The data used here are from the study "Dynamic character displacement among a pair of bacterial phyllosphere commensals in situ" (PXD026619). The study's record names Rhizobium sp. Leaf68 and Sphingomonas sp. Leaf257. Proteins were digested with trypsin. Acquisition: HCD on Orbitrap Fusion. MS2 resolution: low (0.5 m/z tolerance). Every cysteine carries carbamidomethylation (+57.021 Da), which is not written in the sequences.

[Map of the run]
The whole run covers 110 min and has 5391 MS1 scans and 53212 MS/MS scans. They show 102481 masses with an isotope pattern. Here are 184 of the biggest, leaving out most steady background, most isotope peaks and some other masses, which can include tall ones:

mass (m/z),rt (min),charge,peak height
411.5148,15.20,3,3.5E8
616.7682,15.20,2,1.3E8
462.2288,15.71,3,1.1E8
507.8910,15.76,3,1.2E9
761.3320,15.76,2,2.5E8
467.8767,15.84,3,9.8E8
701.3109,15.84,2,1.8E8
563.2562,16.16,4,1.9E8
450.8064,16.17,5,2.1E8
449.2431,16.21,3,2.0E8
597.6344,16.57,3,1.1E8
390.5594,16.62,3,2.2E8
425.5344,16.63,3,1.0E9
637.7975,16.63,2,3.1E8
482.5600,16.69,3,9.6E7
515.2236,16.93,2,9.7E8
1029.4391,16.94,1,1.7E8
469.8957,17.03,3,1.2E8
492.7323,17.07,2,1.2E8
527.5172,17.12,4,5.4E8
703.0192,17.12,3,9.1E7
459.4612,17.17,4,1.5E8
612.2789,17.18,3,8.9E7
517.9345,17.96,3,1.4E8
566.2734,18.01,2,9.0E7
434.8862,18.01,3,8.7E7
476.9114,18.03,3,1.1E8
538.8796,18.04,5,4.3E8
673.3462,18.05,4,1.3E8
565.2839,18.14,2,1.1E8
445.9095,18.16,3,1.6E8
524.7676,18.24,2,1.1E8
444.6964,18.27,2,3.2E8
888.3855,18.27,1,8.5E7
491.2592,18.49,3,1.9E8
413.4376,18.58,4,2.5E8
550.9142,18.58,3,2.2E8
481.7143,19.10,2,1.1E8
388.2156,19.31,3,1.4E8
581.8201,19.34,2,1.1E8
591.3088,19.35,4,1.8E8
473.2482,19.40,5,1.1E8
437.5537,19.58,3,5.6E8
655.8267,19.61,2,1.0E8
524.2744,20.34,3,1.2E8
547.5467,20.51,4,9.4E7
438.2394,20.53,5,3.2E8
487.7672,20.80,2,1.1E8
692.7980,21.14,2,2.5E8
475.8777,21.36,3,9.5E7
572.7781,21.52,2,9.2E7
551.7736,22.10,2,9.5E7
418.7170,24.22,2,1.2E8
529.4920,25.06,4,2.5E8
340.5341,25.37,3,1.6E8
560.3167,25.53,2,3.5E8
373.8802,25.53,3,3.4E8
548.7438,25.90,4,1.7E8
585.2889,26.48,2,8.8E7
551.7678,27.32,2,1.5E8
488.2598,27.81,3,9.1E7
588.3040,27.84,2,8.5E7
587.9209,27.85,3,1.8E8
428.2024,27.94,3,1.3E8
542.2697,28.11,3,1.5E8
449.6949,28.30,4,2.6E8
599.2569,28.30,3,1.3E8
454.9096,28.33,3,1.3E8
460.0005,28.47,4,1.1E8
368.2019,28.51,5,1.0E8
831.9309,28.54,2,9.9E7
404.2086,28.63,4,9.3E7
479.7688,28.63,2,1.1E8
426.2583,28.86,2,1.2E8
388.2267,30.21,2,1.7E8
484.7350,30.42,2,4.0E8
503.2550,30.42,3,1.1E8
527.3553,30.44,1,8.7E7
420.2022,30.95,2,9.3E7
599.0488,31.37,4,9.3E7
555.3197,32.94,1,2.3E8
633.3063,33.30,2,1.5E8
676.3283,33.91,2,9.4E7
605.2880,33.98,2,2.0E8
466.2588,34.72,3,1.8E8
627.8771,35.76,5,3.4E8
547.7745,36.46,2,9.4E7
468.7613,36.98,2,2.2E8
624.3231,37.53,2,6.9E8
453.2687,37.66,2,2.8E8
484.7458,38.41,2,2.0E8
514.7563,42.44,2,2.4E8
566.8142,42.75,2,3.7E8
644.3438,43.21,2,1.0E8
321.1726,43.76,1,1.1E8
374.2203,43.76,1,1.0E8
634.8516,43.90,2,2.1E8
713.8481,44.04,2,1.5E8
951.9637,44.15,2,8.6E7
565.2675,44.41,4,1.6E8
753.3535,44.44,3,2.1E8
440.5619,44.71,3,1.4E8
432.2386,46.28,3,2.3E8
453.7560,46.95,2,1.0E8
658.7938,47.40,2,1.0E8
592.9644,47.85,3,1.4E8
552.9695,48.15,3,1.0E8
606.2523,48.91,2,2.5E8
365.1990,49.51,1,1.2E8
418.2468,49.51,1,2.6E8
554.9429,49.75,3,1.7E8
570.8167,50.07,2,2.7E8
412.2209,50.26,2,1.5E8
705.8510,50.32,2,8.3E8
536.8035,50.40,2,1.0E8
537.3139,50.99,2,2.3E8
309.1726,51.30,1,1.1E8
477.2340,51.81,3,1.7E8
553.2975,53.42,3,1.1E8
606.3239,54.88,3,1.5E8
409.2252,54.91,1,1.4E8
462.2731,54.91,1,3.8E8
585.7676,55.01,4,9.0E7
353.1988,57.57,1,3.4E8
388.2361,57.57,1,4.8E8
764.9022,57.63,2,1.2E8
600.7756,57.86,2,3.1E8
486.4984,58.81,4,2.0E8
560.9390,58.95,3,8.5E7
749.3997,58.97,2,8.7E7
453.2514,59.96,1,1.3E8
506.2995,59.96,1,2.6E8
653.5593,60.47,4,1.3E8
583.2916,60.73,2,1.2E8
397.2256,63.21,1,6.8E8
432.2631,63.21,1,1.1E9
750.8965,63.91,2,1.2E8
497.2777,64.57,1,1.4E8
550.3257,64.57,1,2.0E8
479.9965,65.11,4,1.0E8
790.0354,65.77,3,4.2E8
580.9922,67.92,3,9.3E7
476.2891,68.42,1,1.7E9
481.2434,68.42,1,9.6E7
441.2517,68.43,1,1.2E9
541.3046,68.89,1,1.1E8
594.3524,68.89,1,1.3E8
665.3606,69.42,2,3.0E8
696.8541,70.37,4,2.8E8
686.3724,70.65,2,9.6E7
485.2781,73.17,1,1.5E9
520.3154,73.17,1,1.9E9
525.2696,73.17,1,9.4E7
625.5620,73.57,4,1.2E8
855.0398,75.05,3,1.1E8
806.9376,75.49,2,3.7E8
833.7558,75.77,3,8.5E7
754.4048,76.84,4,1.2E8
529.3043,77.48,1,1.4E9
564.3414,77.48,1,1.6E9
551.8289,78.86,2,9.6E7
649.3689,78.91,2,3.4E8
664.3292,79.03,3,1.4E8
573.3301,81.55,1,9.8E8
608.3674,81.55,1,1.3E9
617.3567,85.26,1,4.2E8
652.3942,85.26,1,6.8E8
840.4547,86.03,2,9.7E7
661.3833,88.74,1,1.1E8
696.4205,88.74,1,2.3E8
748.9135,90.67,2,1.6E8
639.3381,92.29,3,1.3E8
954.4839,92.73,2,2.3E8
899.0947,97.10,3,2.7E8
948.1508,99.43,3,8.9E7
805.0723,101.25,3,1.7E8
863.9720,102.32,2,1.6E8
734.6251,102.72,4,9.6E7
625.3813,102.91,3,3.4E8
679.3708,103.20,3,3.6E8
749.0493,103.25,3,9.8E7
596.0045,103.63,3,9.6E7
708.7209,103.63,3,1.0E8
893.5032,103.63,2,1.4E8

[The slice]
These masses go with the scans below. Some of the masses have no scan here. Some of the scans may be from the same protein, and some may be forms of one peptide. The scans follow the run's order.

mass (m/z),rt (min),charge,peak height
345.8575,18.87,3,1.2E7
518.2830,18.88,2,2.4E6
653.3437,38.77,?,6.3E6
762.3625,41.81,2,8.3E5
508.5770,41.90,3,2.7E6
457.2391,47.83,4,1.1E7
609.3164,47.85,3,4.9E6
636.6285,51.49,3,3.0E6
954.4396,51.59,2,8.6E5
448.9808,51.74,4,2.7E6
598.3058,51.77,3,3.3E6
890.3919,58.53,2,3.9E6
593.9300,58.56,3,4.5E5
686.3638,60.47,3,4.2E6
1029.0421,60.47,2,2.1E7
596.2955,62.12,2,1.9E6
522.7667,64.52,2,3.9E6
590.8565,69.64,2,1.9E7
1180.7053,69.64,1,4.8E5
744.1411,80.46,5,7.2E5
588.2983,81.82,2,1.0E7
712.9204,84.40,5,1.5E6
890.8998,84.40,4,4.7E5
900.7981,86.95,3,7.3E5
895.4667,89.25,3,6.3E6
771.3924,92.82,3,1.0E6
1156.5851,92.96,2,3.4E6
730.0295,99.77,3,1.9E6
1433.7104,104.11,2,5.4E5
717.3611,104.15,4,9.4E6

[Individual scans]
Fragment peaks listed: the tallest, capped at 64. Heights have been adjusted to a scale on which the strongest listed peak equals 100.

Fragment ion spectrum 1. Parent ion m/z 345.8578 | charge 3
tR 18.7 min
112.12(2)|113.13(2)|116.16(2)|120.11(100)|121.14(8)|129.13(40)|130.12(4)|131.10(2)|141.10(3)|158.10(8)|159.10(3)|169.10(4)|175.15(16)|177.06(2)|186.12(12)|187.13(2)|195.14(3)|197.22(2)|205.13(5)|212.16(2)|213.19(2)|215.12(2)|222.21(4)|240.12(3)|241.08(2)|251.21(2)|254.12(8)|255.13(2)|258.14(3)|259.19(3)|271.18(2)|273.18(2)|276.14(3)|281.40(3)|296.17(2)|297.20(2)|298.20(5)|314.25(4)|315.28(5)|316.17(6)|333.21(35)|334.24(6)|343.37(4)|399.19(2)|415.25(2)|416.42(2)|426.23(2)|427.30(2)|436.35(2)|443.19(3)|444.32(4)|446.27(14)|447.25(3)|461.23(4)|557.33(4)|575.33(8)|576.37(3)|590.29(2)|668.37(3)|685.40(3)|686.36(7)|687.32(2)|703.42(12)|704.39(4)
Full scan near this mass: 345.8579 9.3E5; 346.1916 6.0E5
Identified fragments: 175.15 y_1+, 276.14 y_2+, 446.27 y_4+, 575.33 y_5+, 205.13 b_2+, 461.23 b_4+, 590.29 b_5+, 258.14 y_2-H2O+, 333.21 y_3+ or b_3+, 703.42 y_6+ or b_6+, 120.11 imm. F, 447.25 y_4+ 13C, 576.37 y_5+ 13C
Top hit: FGKQELGTR
Conf.: secure

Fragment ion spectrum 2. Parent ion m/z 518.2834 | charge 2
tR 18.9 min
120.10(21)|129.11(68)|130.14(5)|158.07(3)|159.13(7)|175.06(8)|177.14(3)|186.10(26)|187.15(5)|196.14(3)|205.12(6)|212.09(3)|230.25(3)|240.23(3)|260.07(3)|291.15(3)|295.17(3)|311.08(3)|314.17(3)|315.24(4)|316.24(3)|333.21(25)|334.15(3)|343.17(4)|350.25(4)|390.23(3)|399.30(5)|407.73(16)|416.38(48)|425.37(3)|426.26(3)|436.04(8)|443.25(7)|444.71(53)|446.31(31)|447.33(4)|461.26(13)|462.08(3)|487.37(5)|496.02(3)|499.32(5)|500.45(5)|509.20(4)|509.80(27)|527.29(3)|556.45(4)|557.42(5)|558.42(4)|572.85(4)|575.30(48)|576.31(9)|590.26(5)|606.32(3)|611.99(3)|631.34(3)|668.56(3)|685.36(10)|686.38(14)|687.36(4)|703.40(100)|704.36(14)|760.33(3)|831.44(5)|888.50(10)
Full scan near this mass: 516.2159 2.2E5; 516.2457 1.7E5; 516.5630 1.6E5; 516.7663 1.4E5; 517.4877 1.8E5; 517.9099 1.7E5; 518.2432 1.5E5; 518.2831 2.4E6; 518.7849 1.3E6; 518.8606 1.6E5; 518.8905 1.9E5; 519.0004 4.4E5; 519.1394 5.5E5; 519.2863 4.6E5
The same neutral mass as scan 1, at another charge and at about the same time. The peaks in common include scan 1's b_2+, b_4+, b_5+, y_1+, y_4+ and y_5+.
Identified fragments: 175.06 y_1+, 446.31 y_4+, 575.30 y_5+, 703.40 y_6+, 831.44 y_7+, 416.38 y_7++, 888.50 y_8+, 444.71 y_8++, 205.12 b_2+, 461.26 b_4+, 590.26 b_5+, 760.33 b_7+, 158.07 y_1-NH3+, 443.25 b_4-H2O+, 177.14 a_2+, 333.21 y_3+ or b_3+, 407.73 y_7-H2O++ or y_7-NH3++, 685.36 b_6-H2O+ or y_6-H2O+, 686.38 b_6-NH3+ or y_6-NH3+, 447.33 y_4+ 13C, 462.08 b_4+ 13C, 576.31 y_5+ 13C, 704.36 y_6+ 13C
Top hit: FGKQELGTR
Conf.: secure

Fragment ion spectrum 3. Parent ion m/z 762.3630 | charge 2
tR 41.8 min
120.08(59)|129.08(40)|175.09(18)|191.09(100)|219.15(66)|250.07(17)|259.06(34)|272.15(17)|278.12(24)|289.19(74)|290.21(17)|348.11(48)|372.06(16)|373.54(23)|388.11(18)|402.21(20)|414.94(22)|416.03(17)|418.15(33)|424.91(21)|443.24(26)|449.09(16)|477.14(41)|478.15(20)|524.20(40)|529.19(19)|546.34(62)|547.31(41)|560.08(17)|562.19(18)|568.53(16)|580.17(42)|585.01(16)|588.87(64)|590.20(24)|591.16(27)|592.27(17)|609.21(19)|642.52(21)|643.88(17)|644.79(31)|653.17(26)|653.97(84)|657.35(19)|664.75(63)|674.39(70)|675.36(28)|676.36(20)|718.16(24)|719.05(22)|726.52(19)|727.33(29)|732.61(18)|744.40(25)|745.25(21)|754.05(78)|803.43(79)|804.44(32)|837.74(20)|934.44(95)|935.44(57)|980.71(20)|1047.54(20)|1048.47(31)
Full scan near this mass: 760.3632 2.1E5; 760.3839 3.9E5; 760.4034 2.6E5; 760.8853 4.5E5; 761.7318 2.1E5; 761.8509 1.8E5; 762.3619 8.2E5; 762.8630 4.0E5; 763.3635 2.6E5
Identified fragments: 175.09 y_1+, 289.19 y_2+, 418.15 y_3+, 546.34 y_4+, 674.39 y_5+, 803.43 y_6+, 402.21 y_6++, 934.44 y_7+, 1047.54 y_8+, 524.20 y_8++, 588.87 y_9++, 219.15 b_2+, 348.11 b_3+, 477.14 b_4+, 590.20 b_5+, 272.15 y_2-NH3+, 657.35 y_5-NH3+, 191.09 a_2+, 120.08 imm. F, 675.36 y_5+ 13C, 804.44 y_6+ 13C, 935.44 y_7+ 13C
Top hit: AFEELMEKQENR
Conf.: secure

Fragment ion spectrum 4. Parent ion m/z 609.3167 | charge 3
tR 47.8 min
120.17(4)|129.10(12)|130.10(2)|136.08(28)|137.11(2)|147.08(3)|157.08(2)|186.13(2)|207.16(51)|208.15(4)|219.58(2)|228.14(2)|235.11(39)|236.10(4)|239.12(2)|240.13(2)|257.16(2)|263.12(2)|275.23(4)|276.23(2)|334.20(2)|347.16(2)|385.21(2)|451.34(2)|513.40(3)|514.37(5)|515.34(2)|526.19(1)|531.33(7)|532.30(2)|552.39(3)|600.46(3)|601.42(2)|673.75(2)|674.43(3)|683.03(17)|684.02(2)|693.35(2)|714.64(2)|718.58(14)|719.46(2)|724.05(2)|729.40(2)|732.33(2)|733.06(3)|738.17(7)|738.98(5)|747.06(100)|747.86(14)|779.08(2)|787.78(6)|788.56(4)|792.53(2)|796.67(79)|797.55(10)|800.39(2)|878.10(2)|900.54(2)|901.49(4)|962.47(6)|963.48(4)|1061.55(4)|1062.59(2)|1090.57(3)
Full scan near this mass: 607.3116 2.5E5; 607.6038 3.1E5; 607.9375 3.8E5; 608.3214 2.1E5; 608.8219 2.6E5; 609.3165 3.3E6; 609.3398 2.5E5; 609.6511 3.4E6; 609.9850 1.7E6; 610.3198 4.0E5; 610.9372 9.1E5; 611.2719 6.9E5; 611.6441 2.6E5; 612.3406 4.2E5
Identified fragments: 147.08 y_1+, 275.23 y_2+, 531.33 y_4+, 800.39 y_7+, 552.39 y_9++, 683.03 y_11++, 718.58 y_12++, 747.06 y_13++, 796.67 y_14++, 878.10 y_15++, 235.11 b_2+, 334.20 b_3+, 129.10 y_1-H2O+, 513.40 y_4-H2O+, 207.16 a_2+, 120.17 imm. F, 136.08 imm. Y, 532.30 y_4+ 13C
Top hit: AYVGAFNFRGPDQQKK
Conf.: secure

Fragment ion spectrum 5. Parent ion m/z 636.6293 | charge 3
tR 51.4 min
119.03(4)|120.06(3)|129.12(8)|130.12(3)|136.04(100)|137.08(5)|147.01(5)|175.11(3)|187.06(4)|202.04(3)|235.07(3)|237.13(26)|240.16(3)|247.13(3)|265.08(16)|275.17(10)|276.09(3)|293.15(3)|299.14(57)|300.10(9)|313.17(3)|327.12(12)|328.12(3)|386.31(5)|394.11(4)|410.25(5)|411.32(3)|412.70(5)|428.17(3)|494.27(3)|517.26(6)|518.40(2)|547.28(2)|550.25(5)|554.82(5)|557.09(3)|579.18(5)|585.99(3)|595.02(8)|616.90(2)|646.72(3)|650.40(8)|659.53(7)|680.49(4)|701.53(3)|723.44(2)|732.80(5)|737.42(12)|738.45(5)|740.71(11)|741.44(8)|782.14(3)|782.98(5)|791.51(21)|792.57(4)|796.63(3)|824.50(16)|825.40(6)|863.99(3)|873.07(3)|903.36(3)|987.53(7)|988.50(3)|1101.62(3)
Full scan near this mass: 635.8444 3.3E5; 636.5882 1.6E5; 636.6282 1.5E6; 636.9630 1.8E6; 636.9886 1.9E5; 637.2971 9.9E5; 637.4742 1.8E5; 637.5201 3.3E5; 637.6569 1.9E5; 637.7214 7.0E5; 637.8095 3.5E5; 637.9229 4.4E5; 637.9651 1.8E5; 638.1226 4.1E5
Identified fragments: 147.01 y_1+, 275.17 y_2+, 517.26 y_4+, 680.49 y_5+, 737.42 y_6+, 824.50 y_7+, 412.70 y_7++, 987.53 y_8+, 1101.62 y_9+, 595.02 y_10++, 659.53 y_11++, 740.71 y_12++, 791.51 y_13++, 327.12 b_2+, 428.17 b_3+, 129.12 y_1-H2O+, 386.31 y_3-H2O+, 650.40 y_11-H2O++, 410.25 b_3-H2O+, 903.36 b_7-H2O+, 299.14 a_2+, 136.04 imm. Y, 518.40 y_4+ 13C, 738.45 y_6+ 13C, 825.40 y_7+ 13C, 988.50 y_8+ 13C
Top hit: YYTYESNYSGYLEKK
Conf.: secure

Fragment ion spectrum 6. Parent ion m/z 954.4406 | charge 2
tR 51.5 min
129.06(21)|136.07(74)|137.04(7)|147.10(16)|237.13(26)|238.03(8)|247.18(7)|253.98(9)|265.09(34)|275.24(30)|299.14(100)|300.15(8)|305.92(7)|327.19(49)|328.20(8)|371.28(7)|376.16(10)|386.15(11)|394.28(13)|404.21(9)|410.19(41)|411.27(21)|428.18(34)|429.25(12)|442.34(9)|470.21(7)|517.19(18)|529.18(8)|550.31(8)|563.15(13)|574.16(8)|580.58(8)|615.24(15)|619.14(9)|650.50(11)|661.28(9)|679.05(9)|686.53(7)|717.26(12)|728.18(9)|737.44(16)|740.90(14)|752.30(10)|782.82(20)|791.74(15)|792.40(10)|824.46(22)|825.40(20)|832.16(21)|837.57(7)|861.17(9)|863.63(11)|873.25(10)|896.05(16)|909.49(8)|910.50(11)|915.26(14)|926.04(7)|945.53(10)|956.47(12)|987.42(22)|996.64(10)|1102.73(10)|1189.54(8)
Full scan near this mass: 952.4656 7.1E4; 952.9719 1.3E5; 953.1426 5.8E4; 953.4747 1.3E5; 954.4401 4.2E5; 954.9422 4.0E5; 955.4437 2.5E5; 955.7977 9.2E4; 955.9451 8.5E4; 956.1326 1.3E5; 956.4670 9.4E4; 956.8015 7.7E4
The same neutral mass as scan 5, at another charge and at about the same time. Shared peaks include scan 5's b_3+, y_1+, y_2+, y_4+, y_6+, y_7+, y_8+ and y_12++.
Identified fragments: 147.10 y_1+, 275.24 y_2+, 404.21 y_3+, 517.19 y_4+, 737.44 y_6+, 824.46 y_7+, 987.42 y_8+, 740.90 y_12++, 327.19 b_2+, 428.18 b_3+, 129.06 y_1-H2O+, 410.19 b_3-H2O+, 299.14 a_2+, 563.15 a_4+, 945.53 p-H2O++, 429.25 b_3+ 13C
Top hit: YYTYESNYSGYLEKK
Conf.: secure

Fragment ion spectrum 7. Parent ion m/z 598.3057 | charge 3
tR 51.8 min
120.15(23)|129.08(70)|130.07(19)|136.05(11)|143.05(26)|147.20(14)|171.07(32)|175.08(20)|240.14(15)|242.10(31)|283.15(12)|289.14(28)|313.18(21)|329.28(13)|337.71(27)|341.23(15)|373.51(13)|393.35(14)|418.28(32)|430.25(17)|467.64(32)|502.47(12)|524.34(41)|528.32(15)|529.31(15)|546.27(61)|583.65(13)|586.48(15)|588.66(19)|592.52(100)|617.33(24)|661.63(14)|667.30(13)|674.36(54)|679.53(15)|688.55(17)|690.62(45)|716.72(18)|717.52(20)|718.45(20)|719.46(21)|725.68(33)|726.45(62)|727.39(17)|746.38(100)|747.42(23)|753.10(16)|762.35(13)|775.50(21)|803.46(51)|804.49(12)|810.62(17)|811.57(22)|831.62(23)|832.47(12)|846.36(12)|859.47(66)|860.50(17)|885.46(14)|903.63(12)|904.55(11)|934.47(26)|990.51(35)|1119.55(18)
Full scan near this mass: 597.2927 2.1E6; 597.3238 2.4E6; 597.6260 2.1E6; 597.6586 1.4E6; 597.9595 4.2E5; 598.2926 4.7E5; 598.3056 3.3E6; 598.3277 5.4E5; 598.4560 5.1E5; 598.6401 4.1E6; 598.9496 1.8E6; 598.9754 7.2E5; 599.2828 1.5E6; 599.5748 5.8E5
Relative to scan 3, the neutral mass is about 269.18 Da heavier. The peaks in common include that scan's y_2+, y_3+, y_4+, y_5+, y_6+, y_7+, y_8++ and y_9++. Shifted by that mass: that scan's b_3+ to 617.33 (b_5+ here), b_4+ to 746.38 (b_6+ here), b_5+ to 859.47 (b_7+ here).
Identified fragments: 175.08 y_1+, 289.14 y_2+, 418.28 y_3+, 546.27 y_4+, 674.36 y_5+, 337.71 y_5++, 803.46 y_6+, 934.47 y_7+, 467.64 y_7++, 524.34 y_8++, 588.66 y_9++, 762.35 y_12++, 341.23 b_3+, 171.07 b_3++, 617.33 b_5+, 746.38 b_6+, 859.47 b_7+, 430.25 b_7++, 990.51 b_8+, 1119.55 b_9+, 688.55 b_11++, 753.10 b_12++, 679.53 b_11-H2O++, 242.10 a_2+, 313.18 a_3+, 592.52 p-H2O+++, 120.15 imm. F, 747.42 b_6+ 13C, 804.49 y_6+ 13C, 860.50 b_7+ 13C
Top hit: IRAFEELMEKQENR
Conf.: secure

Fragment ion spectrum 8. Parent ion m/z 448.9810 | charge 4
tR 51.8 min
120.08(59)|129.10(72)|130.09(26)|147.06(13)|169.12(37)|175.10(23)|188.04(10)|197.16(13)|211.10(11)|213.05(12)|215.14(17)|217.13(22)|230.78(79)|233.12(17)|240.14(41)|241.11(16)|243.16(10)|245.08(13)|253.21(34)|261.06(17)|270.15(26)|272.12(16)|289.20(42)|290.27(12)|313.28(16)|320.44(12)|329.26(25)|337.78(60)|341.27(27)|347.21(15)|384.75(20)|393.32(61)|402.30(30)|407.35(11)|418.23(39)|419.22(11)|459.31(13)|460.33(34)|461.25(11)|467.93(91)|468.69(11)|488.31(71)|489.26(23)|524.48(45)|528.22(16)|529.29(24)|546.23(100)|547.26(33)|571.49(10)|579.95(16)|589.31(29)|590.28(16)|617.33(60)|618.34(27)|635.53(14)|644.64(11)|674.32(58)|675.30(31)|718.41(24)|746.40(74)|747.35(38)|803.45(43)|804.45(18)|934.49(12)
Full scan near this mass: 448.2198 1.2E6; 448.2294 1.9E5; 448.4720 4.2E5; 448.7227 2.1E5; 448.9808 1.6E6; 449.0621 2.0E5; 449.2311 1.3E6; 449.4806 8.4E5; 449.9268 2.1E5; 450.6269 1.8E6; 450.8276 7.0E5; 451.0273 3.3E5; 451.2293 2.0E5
Same neutral mass as scan 7, at another charge and at about the same time. The peaks in common include that scan's y_3+, y_4+, y_5+, y_5++, y_6+, y_7+, y_7++ and y_8++.
Identified fragments: 175.10 y_1+, 289.20 y_2+, 418.23 y_3+, 546.23 y_4+, 674.32 y_5+, 337.78 y_5++, 803.45 y_6+, 402.30 y_6++, 934.49 y_7+, 467.93 y_7++, 524.48 y_8++, 270.15 b_2+, 341.27 b_3+, 488.31 b_4+, 617.33 b_5+, 746.40 b_6+, 272.12 y_2-NH3+, 528.22 y_4-H2O+, 529.29 y_4-NH3+, 579.95 y_9-H2O++, 253.21 b_2-NH3+, 313.28 a_3+, 120.08 imm. F, 419.22 y_3+ 13C, 489.26 b_4+ 13C, 547.26 y_4+ 13C, 618.34 b_5+ 13C, 675.30 y_5+ 13C, 747.35 b_6+ 13C, 804.45 y_6+ 13C
Top hit: IRAFEELMEKQENR
Conf.: secure

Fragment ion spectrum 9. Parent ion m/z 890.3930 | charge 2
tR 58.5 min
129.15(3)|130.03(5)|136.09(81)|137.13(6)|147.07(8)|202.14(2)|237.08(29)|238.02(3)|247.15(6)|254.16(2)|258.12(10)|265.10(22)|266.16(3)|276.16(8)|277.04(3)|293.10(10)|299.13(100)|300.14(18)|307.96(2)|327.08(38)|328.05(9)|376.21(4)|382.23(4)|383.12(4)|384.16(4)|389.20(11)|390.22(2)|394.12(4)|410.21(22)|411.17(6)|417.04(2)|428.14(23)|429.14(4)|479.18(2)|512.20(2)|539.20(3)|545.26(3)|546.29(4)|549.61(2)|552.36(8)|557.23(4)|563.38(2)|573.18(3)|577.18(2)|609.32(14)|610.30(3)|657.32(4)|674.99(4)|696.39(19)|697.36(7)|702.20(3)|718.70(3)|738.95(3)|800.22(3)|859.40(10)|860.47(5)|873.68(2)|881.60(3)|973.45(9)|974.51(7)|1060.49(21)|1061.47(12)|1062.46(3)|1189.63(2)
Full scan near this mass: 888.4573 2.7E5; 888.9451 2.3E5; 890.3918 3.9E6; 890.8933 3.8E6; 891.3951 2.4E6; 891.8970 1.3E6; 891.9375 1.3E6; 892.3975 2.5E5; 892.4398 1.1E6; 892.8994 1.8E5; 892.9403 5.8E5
Compared with scan 5, the neutral mass is about 128.09 Da lighter. Shared peaks include that scan's b_2+, b_3+ and y_1+. Shifted by that mass: scan 5's y_4+ to 389.20 (y_3+ here), y_5+ to 552.36 (y_4+ here), y_6+ to 609.32 (y_5+ here), y_7+ to 696.39 (y_6+ here), y_8+ to 859.40 (y_7+ here).
Identified fragments: 147.07 y_1+, 276.16 y_2+, 389.20 y_3+, 552.36 y_4+, 609.32 y_5+, 696.39 y_6+, 859.40 y_7+, 973.45 y_8+, 1060.49 y_9+, 1189.63 y_10+, 327.08 b_2+, 428.14 b_3+, 129.15 y_1-H2O+, 130.03 y_1-NH3+, 258.12 y_2-H2O+, 410.21 b_3-H2O+, 573.18 b_4-H2O+, 702.20 b_5-H2O+, 299.13 a_2+, 563.38 a_4+, 390.22 y_3+ 13C, 429.14 b_3+ 13C, 610.30 y_5+ 13C, 697.36 y_6+ 13C, 860.47 y_7+ 13C, 974.51 y_8+ 13C, 1061.47 y_9+ 13C
Top hit: YYTYESNYSGYLEK
Conf.: secure

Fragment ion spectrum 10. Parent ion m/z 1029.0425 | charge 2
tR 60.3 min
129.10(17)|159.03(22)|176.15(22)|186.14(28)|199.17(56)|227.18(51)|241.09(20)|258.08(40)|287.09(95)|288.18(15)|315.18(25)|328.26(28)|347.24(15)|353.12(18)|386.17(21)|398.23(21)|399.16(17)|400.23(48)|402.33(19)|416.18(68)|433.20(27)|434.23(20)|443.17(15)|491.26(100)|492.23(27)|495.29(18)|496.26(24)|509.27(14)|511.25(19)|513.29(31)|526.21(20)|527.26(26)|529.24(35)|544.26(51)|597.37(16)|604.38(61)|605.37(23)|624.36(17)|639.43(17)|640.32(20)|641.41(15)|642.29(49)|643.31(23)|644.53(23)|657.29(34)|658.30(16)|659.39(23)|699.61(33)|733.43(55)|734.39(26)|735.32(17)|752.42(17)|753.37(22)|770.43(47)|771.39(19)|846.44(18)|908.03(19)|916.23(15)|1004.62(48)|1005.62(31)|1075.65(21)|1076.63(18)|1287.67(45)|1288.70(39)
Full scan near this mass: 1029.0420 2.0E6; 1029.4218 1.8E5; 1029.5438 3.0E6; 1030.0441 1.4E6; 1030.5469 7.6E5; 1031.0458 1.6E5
Identified fragments: 347.24 y_3+, 434.23 y_4+, 491.26 y_5+, 604.38 y_6+, 733.43 y_7+, 846.44 y_8+, 1004.62 y_10+, 1075.65 y_11+, 1287.67 y_13+, 644.53 y_13++, 916.23 y_18++, 227.18 b_2+, 328.26 b_3+, 513.29 b_5+, 642.29 b_6+, 770.43 b_7+, 129.10 y_1-H2O+, 495.29 b_5-H2O+, 496.26 b_5-NH3+, 624.36 b_6-H2O+, 752.42 b_7-H2O+, 753.37 b_7-NH3+, 199.17 a_2+, 492.23 y_5+ 13C, 605.37 y_6+ 13C, 643.31 b_6+ 13C, 734.39 y_7+ 13C, 771.39 b_7+ 13C, 1005.62 y_10+ 13C, 1288.70 y_13+ 13C
Top hit: LITGQEQPDAGTIEIGSTVK
Conf.: secure

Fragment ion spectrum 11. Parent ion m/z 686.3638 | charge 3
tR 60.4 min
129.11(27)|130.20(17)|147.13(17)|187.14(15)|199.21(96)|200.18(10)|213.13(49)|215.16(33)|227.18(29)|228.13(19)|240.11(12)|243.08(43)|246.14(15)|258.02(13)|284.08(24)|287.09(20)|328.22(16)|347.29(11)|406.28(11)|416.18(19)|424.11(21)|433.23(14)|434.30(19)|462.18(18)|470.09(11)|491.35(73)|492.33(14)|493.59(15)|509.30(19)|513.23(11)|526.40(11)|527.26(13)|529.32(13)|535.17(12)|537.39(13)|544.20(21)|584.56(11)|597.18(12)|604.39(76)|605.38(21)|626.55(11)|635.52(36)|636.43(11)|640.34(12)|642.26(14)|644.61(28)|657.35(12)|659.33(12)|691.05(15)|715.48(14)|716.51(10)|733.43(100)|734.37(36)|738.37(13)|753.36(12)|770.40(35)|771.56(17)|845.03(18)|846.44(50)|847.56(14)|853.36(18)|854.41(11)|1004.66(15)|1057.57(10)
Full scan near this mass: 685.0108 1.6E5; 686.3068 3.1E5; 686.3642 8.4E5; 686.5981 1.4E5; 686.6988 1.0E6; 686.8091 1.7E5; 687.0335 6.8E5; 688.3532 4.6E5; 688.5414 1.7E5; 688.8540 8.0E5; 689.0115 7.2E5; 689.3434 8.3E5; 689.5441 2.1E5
The same neutral mass as scan 10, at another charge and at about the same time. Shared peaks include scan 10's y_3+, y_4+, y_5+, y_6+, y_7+, y_8+, y_10+ and y_13++.
Identified fragments: 147.13 y_1+, 347.29 y_3+, 434.30 y_4+, 491.35 y_5+, 604.39 y_6+, 733.43 y_7+, 846.44 y_8+, 1004.66 y_10+, 644.61 y_13++, 227.18 b_2+, 328.22 b_3+, 513.23 b_5+, 770.40 b_7+, 527.26 b_10++, 129.11 y_1-H2O+, 635.52 y_13-H2O++, 753.36 b_7-NH3+, 199.21 a_2+, 246.14 y_2+ or y_5++, 492.33 y_5+ 13C, 605.38 y_6+ 13C, 734.37 y_7+ 13C, 771.56 b_7+ 13C, 847.56 y_8+ 13C
Top hit: LITGQEQPDAGTIEIGSTVK
Conf.: secure

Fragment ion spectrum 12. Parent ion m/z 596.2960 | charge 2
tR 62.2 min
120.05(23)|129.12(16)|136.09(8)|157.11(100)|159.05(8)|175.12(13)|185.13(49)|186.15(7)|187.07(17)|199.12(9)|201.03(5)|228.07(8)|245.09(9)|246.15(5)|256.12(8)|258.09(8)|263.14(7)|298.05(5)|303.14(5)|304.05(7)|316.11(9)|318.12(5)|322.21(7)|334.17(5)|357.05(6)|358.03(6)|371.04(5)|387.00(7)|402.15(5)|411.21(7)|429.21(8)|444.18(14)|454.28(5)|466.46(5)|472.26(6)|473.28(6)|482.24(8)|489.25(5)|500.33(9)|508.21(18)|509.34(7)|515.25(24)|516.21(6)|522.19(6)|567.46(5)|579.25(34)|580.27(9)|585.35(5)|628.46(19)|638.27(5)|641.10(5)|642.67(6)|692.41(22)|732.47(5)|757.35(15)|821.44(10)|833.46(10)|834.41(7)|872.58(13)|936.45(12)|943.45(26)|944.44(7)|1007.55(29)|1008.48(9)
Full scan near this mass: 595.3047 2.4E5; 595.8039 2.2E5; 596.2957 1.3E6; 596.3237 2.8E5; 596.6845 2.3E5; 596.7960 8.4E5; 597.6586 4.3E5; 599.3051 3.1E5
Identified fragments: 175.12 y_1+, 322.21 y_2+, 508.21 y_3+, 579.25 y_4+, 692.41 y_5+, 821.44 y_6+, 411.21 y_6++, 936.45 y_7+, 1007.55 y_8+, 185.13 b_2+, 256.12 b_3+, 500.33 b_5+, 482.24 b_5-H2O+, 157.11 a_2+, 472.26 a_5+, 585.35 a_6+, 159.05 imm. W, 509.34 y_3+ 13C, 580.27 y_4+ 13C, 1008.48 y_8+ 13C
Top hit: AIADELAWM(ox)R
Conf.: secure

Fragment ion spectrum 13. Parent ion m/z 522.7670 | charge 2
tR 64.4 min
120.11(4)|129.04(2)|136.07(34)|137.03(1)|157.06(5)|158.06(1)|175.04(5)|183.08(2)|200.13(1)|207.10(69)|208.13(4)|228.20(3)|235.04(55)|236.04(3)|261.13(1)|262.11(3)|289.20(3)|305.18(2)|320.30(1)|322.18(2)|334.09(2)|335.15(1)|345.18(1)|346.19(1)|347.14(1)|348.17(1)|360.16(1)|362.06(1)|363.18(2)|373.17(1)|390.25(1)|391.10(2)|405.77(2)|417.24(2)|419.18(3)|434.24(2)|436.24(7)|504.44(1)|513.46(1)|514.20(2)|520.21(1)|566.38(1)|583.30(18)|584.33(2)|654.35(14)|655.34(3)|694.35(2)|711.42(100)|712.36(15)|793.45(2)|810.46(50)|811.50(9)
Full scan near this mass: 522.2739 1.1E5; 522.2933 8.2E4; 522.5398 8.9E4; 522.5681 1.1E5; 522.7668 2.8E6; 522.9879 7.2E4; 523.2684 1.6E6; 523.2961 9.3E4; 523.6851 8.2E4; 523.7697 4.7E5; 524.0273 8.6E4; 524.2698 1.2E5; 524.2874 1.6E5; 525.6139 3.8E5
Against scan 4, this peptide measures about 781.41 Da lighter. The peaks in common include scan 4's b_2+ and b_3+. Moved by the same mass, divided by the ion's charge: that scan's y_14++ to 405.77 (y_7++ here).
Identified fragments: 175.04 y_1+, 322.18 y_2+, 436.24 y_3+, 583.30 y_4+, 654.35 y_5+, 711.42 y_6+, 810.46 y_7+, 405.77 y_7++, 235.04 b_2+, 334.09 b_3+, 391.10 b_4+, 157.06 y_1-H2O+, 419.18 y_3-NH3+, 694.35 y_6-NH3+, 207.10 a_2+, 120.11 imm. F, 136.07 imm. Y, 584.33 y_4+ 13C, 655.34 y_5+ 13C, 712.36 y_6+ 13C, 811.50 y_7+ 13C
Top hit: AYVGAFNFR
Conf.: secure

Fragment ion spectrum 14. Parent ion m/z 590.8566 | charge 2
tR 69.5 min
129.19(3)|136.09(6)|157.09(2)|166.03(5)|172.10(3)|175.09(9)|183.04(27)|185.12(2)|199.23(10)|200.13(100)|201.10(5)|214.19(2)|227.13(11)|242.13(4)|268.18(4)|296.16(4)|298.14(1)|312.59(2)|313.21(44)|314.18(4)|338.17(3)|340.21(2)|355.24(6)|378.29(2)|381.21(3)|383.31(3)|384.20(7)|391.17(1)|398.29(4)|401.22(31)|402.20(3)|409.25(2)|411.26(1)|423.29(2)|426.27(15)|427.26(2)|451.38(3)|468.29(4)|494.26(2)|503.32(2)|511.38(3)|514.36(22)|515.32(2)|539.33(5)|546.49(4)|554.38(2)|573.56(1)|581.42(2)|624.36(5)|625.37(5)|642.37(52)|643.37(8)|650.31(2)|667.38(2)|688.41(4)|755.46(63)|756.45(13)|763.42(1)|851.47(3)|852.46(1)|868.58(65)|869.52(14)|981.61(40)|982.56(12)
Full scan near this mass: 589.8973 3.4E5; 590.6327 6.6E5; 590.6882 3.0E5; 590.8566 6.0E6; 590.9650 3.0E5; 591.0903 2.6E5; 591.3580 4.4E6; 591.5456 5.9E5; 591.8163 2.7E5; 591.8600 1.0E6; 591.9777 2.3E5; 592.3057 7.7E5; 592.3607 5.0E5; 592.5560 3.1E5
Identified fragments: 175.09 y_1+, 401.22 y_3+, 514.36 y_4+, 642.37 y_5+, 755.46 y_6+, 378.29 y_6++, 868.58 y_7+, 981.61 y_8+, 200.13 b_2+, 313.21 b_3+, 426.27 b_4+, 539.33 b_5+, 667.38 b_6+, 384.20 y_3-NH3+, 624.36 y_5-H2O+, 851.47 y_7-NH3+, 183.04 b_2-NH3+, 296.16 b_3-NH3+, 409.25 b_4-NH3+, 172.10 a_2+, 398.29 a_4+, 511.38 a_5+, 402.20 y_3+ 13C, 427.26 b_4+ 13C, 515.32 y_4+ 13C, 643.37 y_5+ 13C, 756.45 y_6+ 13C, 852.46 y_7-NH3+ 13C, 869.52 y_7+ 13C, 982.56 y_8+ 13C
Top hit: AQILIQIPER
Conf.: secure

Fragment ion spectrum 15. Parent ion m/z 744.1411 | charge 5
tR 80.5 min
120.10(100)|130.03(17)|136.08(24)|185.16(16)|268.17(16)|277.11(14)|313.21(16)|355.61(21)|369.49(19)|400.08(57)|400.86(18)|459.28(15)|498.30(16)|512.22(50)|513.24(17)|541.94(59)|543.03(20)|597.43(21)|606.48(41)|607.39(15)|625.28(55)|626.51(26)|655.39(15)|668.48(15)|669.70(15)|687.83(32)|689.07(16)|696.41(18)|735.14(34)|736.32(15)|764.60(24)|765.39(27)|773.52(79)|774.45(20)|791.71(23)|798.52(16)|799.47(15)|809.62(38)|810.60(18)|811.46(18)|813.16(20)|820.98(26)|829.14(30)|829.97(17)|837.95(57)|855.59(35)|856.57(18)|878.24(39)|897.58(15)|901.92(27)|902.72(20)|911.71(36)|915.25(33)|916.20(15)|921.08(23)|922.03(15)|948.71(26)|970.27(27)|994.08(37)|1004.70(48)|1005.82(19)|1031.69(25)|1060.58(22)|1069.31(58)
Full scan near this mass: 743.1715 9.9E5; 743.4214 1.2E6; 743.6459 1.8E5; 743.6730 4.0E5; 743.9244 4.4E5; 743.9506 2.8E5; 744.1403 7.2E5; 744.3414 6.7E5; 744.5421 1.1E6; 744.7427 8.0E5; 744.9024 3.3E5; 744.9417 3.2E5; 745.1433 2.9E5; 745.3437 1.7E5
Identified fragments: 459.28 y_3+, 498.30 y_7++, 541.94 y_8++, 606.48 y_9++, 687.83 y_10++, 773.52 y_12++, 837.95 y_13++, 911.71 y_14++, 1004.70 y_15++, 820.98 y_19+++, 878.24 y_21+++, 970.27 y_23+++, 994.08 y_24+++, 1031.69 y_25+++, 512.22 b_4+, 625.28 b_5+, 809.62 b_7+, 855.59 b_15++, 948.71 b_16++, 313.21 y_2-H2O+ or b_5++, 1069.31 y_16++ or y_26+++, 120.10 imm. F, 136.08 imm. Y, 513.24 b_4+ 13C, 810.60 b_7+ 13C
Top hit: LCTHILAFEGDSHVEWFEGNYESYEEDKRR
Conf.: secure

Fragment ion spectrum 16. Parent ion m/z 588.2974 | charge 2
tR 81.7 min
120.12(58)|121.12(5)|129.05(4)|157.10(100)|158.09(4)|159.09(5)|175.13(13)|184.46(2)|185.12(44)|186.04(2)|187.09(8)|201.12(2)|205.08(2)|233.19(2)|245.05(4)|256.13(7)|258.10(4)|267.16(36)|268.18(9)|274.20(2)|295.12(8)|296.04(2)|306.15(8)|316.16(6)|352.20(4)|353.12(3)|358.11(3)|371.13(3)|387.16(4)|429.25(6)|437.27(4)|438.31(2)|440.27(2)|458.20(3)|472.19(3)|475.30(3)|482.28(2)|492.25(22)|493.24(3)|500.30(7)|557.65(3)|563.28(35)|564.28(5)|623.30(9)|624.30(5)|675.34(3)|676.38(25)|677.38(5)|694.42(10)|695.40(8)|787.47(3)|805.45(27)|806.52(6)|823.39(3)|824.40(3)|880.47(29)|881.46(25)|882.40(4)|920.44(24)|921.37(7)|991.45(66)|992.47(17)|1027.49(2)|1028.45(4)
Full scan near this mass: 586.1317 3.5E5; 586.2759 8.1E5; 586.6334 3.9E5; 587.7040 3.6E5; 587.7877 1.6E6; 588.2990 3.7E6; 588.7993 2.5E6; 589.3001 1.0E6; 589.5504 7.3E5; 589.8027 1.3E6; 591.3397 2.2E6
Against scan 12, this peptide measures about 16.00 Da lighter. Recurring here: that scan's b_2+, b_3+, b_5+ and y_1+. Shifted by that mass: scan 12's y_2+ to 306.15, y_3+ to 492.25, y_4+ to 563.28, y_5+ to 676.38, y_6+ to 805.45.
Identified fragments: 175.13 y_1+, 306.15 y_2+, 492.25 y_3+, 563.28 y_4+, 676.38 y_5+, 805.45 y_6+, 920.44 y_7+, 991.45 y_8+, 185.12 b_2+, 256.13 b_3+, 371.13 b_4+, 500.30 b_5+, 475.30 y_3-NH3+, 787.47 y_6-H2O+, 482.28 b_5-H2O+, 157.10 a_2+, 159.09 imm. W, 493.24 y_3+ 13C, 564.28 y_4+ 13C, 677.38 y_5+ 13C, 806.52 y_6+ 13C, 921.37 y_7+ 13C, 992.47 y_8+ 13C
Top hit: AIADELAWMR
Conf.: secure

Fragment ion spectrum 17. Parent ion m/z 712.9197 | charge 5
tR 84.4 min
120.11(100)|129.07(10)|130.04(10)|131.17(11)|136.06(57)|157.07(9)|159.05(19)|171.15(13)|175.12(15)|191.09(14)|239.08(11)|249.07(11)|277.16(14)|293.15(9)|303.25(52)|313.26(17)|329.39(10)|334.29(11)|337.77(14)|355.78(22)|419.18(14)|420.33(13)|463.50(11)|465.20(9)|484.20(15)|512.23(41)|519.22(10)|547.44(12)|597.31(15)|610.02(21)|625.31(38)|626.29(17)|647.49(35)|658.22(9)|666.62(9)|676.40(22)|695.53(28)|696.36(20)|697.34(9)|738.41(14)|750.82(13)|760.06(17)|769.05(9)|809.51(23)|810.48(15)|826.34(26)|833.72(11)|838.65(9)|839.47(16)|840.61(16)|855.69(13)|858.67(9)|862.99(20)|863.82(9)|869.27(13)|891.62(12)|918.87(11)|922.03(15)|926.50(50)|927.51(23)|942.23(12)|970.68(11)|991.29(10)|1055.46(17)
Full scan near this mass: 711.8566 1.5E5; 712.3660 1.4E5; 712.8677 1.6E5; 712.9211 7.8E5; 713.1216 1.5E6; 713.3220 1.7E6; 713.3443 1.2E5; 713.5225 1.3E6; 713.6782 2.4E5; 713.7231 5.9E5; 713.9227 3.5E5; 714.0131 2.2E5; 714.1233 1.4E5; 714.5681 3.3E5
Against scan 15, this peptide measures about 156.11 Da lighter. Recurring here: that scan's b_4+, b_5+, b_7+ and b_15++. Shifted by that mass, divided by the ion's charge: scan 15's y_3+ to 303.25 (y_2+ here), y_10++ to 610.02 (y_9++ here), y_12++ to 695.53 (y_11++ here), y_13++ to 760.06 (y_12++ here).
Identified fragments: 175.12 y_1+, 303.25 y_2+, 547.44 y_4+, 676.40 y_5+, 839.47 y_6+, 926.50 y_7+, 1055.46 y_8+, 610.02 y_9++, 695.53 y_11++, 760.06 y_12++, 991.29 y_15++, 512.23 b_4+, 625.31 b_5+, 313.26 b_5++, 738.41 b_6+, 809.51 b_7+, 855.69 b_15++, 120.11 imm. F, 136.06 imm. Y, 159.05 imm. W, 626.29 b_5+ 13C, 810.48 b_7+ 13C, 927.51 y_7+ 13C
Top hit: LCTHILAFEGDSHVEWFEGNYESYEEDKR
Conf.: secure

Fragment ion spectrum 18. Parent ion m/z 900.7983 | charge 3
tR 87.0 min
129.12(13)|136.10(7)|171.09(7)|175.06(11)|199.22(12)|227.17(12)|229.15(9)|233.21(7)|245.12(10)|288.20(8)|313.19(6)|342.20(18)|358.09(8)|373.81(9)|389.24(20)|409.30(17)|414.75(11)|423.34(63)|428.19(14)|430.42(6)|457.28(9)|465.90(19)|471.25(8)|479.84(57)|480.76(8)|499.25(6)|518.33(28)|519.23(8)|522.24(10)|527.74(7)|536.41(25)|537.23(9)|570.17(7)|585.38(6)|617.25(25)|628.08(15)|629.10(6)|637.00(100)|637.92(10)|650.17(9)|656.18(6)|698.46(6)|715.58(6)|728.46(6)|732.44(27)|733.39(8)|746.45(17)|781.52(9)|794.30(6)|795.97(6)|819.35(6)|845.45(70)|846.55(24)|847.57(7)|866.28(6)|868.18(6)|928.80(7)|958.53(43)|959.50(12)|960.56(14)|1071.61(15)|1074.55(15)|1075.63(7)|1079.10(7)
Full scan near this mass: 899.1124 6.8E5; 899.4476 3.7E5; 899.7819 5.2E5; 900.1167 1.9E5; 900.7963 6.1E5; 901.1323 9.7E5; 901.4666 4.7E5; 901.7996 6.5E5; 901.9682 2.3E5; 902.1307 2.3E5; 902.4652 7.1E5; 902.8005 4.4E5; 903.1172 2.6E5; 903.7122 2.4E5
Identified fragments: 175.06 y_1+, 288.20 y_2+, 617.25 y_5+, 732.44 y_6+, 960.56 y_8+, 1074.55 y_9+, 637.00 y_11++, 746.45 b_7+, 373.81 b_7++, 958.53 b_9+, 479.84 b_9++, 1071.61 b_10+, 536.41 b_10++, 728.46 b_7-H2O+, 233.21 a_2+, 389.24 y_3+ or b_3+, 423.34 b_8++ or y_7++, 518.33 y_4+ or b_4+, 845.45 y_7+ or b_8+, 733.39 y_6+ 13C, 959.50 b_9+ 13C, 1075.63 y_9+ 13C
Top hit: M(ox)LKEGGNVLLLDEPTNDLDVETLR
Conf.: secure

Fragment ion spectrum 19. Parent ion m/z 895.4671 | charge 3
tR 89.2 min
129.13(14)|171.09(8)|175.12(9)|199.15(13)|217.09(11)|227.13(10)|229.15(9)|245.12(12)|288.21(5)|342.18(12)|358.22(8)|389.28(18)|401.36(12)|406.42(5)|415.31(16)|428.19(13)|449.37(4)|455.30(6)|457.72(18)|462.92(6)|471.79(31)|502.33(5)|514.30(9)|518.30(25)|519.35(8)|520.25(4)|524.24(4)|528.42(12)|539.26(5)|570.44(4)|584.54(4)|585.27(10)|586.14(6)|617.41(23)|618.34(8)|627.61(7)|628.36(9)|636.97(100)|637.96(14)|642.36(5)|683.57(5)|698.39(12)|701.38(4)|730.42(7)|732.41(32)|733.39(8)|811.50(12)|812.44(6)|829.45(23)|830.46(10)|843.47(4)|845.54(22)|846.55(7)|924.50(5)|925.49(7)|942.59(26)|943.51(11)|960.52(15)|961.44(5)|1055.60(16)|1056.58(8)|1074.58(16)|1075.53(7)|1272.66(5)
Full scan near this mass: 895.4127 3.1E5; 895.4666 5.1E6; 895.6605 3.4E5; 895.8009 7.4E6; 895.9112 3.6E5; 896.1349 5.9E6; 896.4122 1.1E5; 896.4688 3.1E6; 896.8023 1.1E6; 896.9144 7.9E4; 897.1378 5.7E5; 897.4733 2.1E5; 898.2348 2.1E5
Compared with scan 18, this peptide measures about 15.99 Da lighter. Shared peaks include scan 18's y_1+, y_2+, y_5+, y_6+, y_8+, y_9+ and y_11++. Shifted by that mass, divided by the ion's charge: scan 18's b_7+ to 730.42, b_9+ to 942.59, b_9++ to 471.79, b_10+ to 1055.60, b_10++ to 528.42.
Identified fragments: 175.12 y_1+, 288.21 y_2+, 389.28 y_3+, 518.30 y_4+, 617.41 y_5+, 732.41 y_6+, 845.54 y_7+, 960.52 y_8+, 1074.58 y_9+, 1272.66 y_11+, 636.97 y_11++, 701.38 y_12++, 245.12 b_2+, 502.33 b_4+, 730.42 b_7+, 829.45 b_8+, 415.31 b_8++, 942.59 b_9+, 471.79 b_9++, 1055.60 b_10+, 528.42 b_10++, 642.36 b_12++, 227.13 b_2-H2O+, 811.50 b_8-H2O+, 924.50 b_9-H2O+, 925.49 b_9-NH3+, 217.09 a_2+, 519.35 y_4+ 13C, 618.34 y_5+ 13C, 733.39 y_6+ 13C, 830.46 b_8+ 13C, 846.55 y_7+ 13C, 961.44 y_8+ 13C, 1075.53 y_9+ 13C
Top hit: MLKEGGNVLLLDEPTNDLDVETLR
Conf.: secure

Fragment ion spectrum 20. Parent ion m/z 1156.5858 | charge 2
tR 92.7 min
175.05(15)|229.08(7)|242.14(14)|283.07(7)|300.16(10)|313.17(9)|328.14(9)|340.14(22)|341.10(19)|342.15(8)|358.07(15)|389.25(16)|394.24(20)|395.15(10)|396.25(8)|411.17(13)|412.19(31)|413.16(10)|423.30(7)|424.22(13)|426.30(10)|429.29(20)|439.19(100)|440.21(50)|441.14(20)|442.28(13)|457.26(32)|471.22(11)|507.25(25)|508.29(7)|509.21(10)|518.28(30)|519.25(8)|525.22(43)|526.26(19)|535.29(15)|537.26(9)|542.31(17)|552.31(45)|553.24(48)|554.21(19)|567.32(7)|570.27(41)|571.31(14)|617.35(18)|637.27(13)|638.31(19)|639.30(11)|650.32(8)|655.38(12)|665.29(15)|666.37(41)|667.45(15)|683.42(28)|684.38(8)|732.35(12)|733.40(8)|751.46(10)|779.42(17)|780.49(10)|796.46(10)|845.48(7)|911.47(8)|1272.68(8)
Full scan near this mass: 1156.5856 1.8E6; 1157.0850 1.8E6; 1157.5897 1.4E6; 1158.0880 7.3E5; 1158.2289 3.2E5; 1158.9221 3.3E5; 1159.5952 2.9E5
Compared with scan 19, this peptide measures about 372.22 Da lighter. The peaks in common include that scan's y_1+, y_3+, y_4+, y_5+, y_6+, y_7+ and y_11+. Shifted by that mass: scan 19's b_7+ to 358.07 (b_4+ here), b_8+ to 457.26 (b_5+ here), b_9+ to 570.27 (b_6+ here), b_10+ to 683.42 (b_7+ here).
Identified fragments: 175.05 y_1+, 389.25 y_3+, 518.28 y_4+, 617.35 y_5+, 732.35 y_6+, 845.48 y_7+, 1272.68 y_11+, 358.07 b_4+, 457.26 b_5+, 570.27 b_6+, 683.42 b_7+, 796.46 b_8+, 911.47 b_9+, 340.14 b_4-H2O+, 439.19 b_5-H2O+, 552.31 b_6-H2O+, 553.24 b_6-NH3+, 665.29 b_7-H2O+, 666.37 b_7-NH3+, 779.42 b_8-NH3+, 429.29 a_5+, 542.31 a_6+, 655.38 a_7+, 519.25 y_4+ 13C, 554.21 b_6-NH3+ 13C, 571.31 b_6+ 13C, 667.45 b_7-NH3+ 13C, 684.38 b_7+ 13C, 780.49 b_8-NH3+ 13C
Top hit: EGGNVLLLDEPTNDLDVETLR
Conf.: secure

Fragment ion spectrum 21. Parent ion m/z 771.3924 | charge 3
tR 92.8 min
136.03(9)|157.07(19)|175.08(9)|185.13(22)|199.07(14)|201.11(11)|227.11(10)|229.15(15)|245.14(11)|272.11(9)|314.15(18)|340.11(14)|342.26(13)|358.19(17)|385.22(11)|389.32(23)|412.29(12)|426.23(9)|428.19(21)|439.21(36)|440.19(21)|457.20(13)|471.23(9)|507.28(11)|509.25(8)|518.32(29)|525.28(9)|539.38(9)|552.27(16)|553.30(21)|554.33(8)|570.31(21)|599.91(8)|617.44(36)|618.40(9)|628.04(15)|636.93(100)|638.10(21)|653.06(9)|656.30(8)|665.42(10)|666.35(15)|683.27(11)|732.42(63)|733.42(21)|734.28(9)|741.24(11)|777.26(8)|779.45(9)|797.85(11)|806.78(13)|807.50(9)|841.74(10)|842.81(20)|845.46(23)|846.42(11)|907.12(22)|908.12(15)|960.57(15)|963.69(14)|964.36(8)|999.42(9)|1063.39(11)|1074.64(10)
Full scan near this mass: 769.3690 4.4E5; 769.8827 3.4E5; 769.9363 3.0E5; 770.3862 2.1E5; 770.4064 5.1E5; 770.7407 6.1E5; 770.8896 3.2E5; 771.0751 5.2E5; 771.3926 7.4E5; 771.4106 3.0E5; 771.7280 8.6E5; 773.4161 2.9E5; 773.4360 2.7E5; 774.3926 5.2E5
The same neutral mass as scan 20, in a different charge state and at about the same time. Shared peaks include that scan's b_5+, b_6+, y_1+, y_3+, y_4+, y_5+, y_6+ and y_7+.
Identified fragments: 175.08 y_1+, 389.32 y_3+, 518.32 y_4+, 617.44 y_5+, 732.42 y_6+, 845.46 y_7+, 960.57 y_8+, 1074.64 y_9+, 636.93 y_11++, 358.19 b_4+, 457.20 b_5+, 570.31 b_6+, 439.21 b_5-H2O+, 552.27 b_6-H2O+, 553.30 b_6-NH3+, 665.42 b_7-H2O+, 666.35 b_7-NH3+, 779.45 b_8-NH3+, 554.33 b_6-NH3+ 13C, 618.40 y_5+ 13C, 733.42 y_6+ 13C, 846.42 y_7+ 13C
Top hit: EGGNVLLLDEPTNDLDVETLR
Conf.: secure

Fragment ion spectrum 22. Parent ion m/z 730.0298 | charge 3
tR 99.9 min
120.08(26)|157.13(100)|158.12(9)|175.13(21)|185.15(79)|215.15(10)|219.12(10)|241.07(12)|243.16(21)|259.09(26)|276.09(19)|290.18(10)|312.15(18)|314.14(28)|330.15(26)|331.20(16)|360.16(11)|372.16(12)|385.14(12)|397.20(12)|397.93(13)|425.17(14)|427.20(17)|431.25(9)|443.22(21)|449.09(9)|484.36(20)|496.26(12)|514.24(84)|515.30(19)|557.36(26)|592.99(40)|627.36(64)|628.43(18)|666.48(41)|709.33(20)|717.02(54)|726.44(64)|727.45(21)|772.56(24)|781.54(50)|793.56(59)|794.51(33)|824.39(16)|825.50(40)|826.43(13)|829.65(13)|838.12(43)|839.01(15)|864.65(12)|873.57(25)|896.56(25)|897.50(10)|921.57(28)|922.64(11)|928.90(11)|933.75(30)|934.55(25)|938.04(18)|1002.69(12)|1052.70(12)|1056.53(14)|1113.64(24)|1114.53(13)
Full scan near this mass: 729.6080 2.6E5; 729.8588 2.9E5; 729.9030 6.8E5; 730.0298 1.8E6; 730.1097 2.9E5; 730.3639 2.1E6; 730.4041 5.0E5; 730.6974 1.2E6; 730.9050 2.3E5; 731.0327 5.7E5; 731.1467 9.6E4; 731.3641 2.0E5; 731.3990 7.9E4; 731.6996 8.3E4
Identified fragments: 175.13 y_1+, 290.18 y_2+, 427.20 y_3+, 726.44 y_6+, 825.50 y_7+, 896.56 y_8+, 1056.53 y_9+, 1113.64 y_10+, 557.36 y_10++, 372.16 y_10+++, 592.99 y_11++, 666.48 y_12++, 717.02 y_13++, 873.57 y_16++, 938.04 y_17++, 1002.69 y_18++, 185.15 b_2+, 443.22 b_4+, 157.13 a_2+ or y_1-H2O+, 314.14 b_3+ or y_5++, 496.26 b_5-H2O+ or y_4-H2O+, 514.24 y_4+ or b_5+, 627.36 y_5+ or b_6+, 772.56 b_15-H2O++ or y_14-H2O++, 781.54 y_14++ or b_15++, 838.12 y_15++ or b_16++, 120.08 imm. F, 727.45 y_6+ 13C, 826.43 y_7+ 13C, 897.50 y_8+ 13C, 1114.53 y_10+ 13C
Top hit: ALEEALETFAGCAVVISHDR
Conf.: secure

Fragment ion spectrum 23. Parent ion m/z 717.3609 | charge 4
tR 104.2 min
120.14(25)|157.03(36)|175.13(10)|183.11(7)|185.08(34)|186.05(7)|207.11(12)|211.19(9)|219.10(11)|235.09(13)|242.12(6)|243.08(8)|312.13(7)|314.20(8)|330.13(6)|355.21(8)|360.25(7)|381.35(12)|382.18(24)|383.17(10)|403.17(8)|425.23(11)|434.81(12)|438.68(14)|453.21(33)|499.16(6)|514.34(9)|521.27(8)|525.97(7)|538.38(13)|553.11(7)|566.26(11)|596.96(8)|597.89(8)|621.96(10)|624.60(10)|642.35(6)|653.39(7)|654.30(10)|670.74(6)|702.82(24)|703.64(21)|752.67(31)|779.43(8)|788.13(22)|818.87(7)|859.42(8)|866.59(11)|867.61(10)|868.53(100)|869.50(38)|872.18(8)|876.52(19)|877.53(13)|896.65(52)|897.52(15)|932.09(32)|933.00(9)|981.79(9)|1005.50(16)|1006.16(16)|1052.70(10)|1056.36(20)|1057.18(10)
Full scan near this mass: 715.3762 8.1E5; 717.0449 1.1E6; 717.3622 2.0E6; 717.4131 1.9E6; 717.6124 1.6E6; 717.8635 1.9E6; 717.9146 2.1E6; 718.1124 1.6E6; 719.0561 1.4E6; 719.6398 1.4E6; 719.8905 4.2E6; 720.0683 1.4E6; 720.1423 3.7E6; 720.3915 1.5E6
Relative to scan 22, this peptide measures about 678.35 Da heavier. The peaks in common include scan 22's b_2+ and y_1+. Shifted by that mass, divided by the ion's charge: scan 22's y_10++ to 896.65 (y_15++ here), y_11++ to 932.09 (y_16++ here), y_12++ to 1005.50 (y_17++ here), y_13++ to 1056.36 (y_18++ here).
Identified fragments: 175.13 y_1+, 403.17 y_3+, 596.96 y_9++, 653.39 y_10++, 702.82 y_11++, 752.67 y_12++, 788.13 y_13++, 525.97 y_13+++, 896.65 y_15++, 932.09 y_16++, 621.96 y_16+++, 1005.50 y_17++, 670.74 y_17+++, 1056.36 y_18++, 185.08 b_2+, 314.20 b_3+, 514.34 b_5+, 425.23 b_4-H2O+, 157.03 a_2+ or y_1-H2O+, 120.14 imm. F
Top hit: ALEEALETFAGCAVVISHDRFFLDR
Conf.: secure

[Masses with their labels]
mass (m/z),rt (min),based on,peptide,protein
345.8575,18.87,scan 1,FGKQELGTR,ettA
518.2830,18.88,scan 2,FGKQELGTR,ettA
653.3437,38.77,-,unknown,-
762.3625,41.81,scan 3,AFEELMEKQENR,ettA
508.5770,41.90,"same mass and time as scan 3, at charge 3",AFEELMEKQENR,ettA
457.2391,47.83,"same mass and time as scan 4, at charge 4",AYVGAFNFRGPDQQKK,ettA
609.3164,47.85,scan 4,AYVGAFNFRGPDQQKK,ettA
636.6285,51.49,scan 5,YYTYESNYSGYLEKK,ettA
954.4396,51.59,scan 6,YYTYESNYSGYLEKK,ettA
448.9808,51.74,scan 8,IRAFEELMEKQENR,ettA
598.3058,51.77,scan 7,IRAFEELMEKQENR,ettA
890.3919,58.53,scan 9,YYTYESNYSGYLEK,ettA
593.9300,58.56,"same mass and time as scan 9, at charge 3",YYTYESNYSGYLEK,ettA
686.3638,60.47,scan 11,LITGQEQPDAGTIEIGSTVK,ettA
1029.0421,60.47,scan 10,LITGQEQPDAGTIEIGSTVK,ettA
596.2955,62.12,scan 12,AIADELAWM(ox)R,ettA
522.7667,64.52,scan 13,AYVGAFNFR,ettA
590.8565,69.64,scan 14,AQILIQIPER,ettA
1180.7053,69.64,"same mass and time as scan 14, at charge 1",AQILIQIPER,ettA
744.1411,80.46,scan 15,LCTHILAFEGDSHVEWFEGNYESYEEDKRR,ettA
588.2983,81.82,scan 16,AIADELAWMR,ettA
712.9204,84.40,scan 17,LCTHILAFEGDSHVEWFEGNYESYEEDKR,ettA
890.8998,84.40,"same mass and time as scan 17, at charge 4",LCTHILAFEGDSHVEWFEGNYESYEEDKR,ettA
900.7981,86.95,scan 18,M(ox)LKEGGNVLLLDEPTNDLDVETLR,ettA
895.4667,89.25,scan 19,MLKEGGNVLLLDEPTNDLDVETLR,ettA
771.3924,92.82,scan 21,EGGNVLLLDEPTNDLDVETLR,ettA
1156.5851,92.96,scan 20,EGGNVLLLDEPTNDLDVETLR,ettA
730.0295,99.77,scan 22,ALEEALETFAGCAVVISHDR,ettA
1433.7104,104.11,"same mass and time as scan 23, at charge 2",ALEEALETFAGCAVVISHDRFFLDR,ettA
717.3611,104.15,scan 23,ALEEALETFAGCAVVISHDRFFLDR,ettA

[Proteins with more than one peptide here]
- Scans 1, 2, 3, 4, 5, 6, 7, 8, 9, 10, 11, 12, 13, 14, 15, 16, 17, 18, 19, 20, 21, 22 and 23: 16 peptides of Energy-dependent translational throttle protein EttA (ettA, A0A147J373, Sphingomonas sanguinis). These scans cover residues 241-255, 272-281, 295-308, 313-322, 372-391, 421-445 and 462-540 of its 559 residues.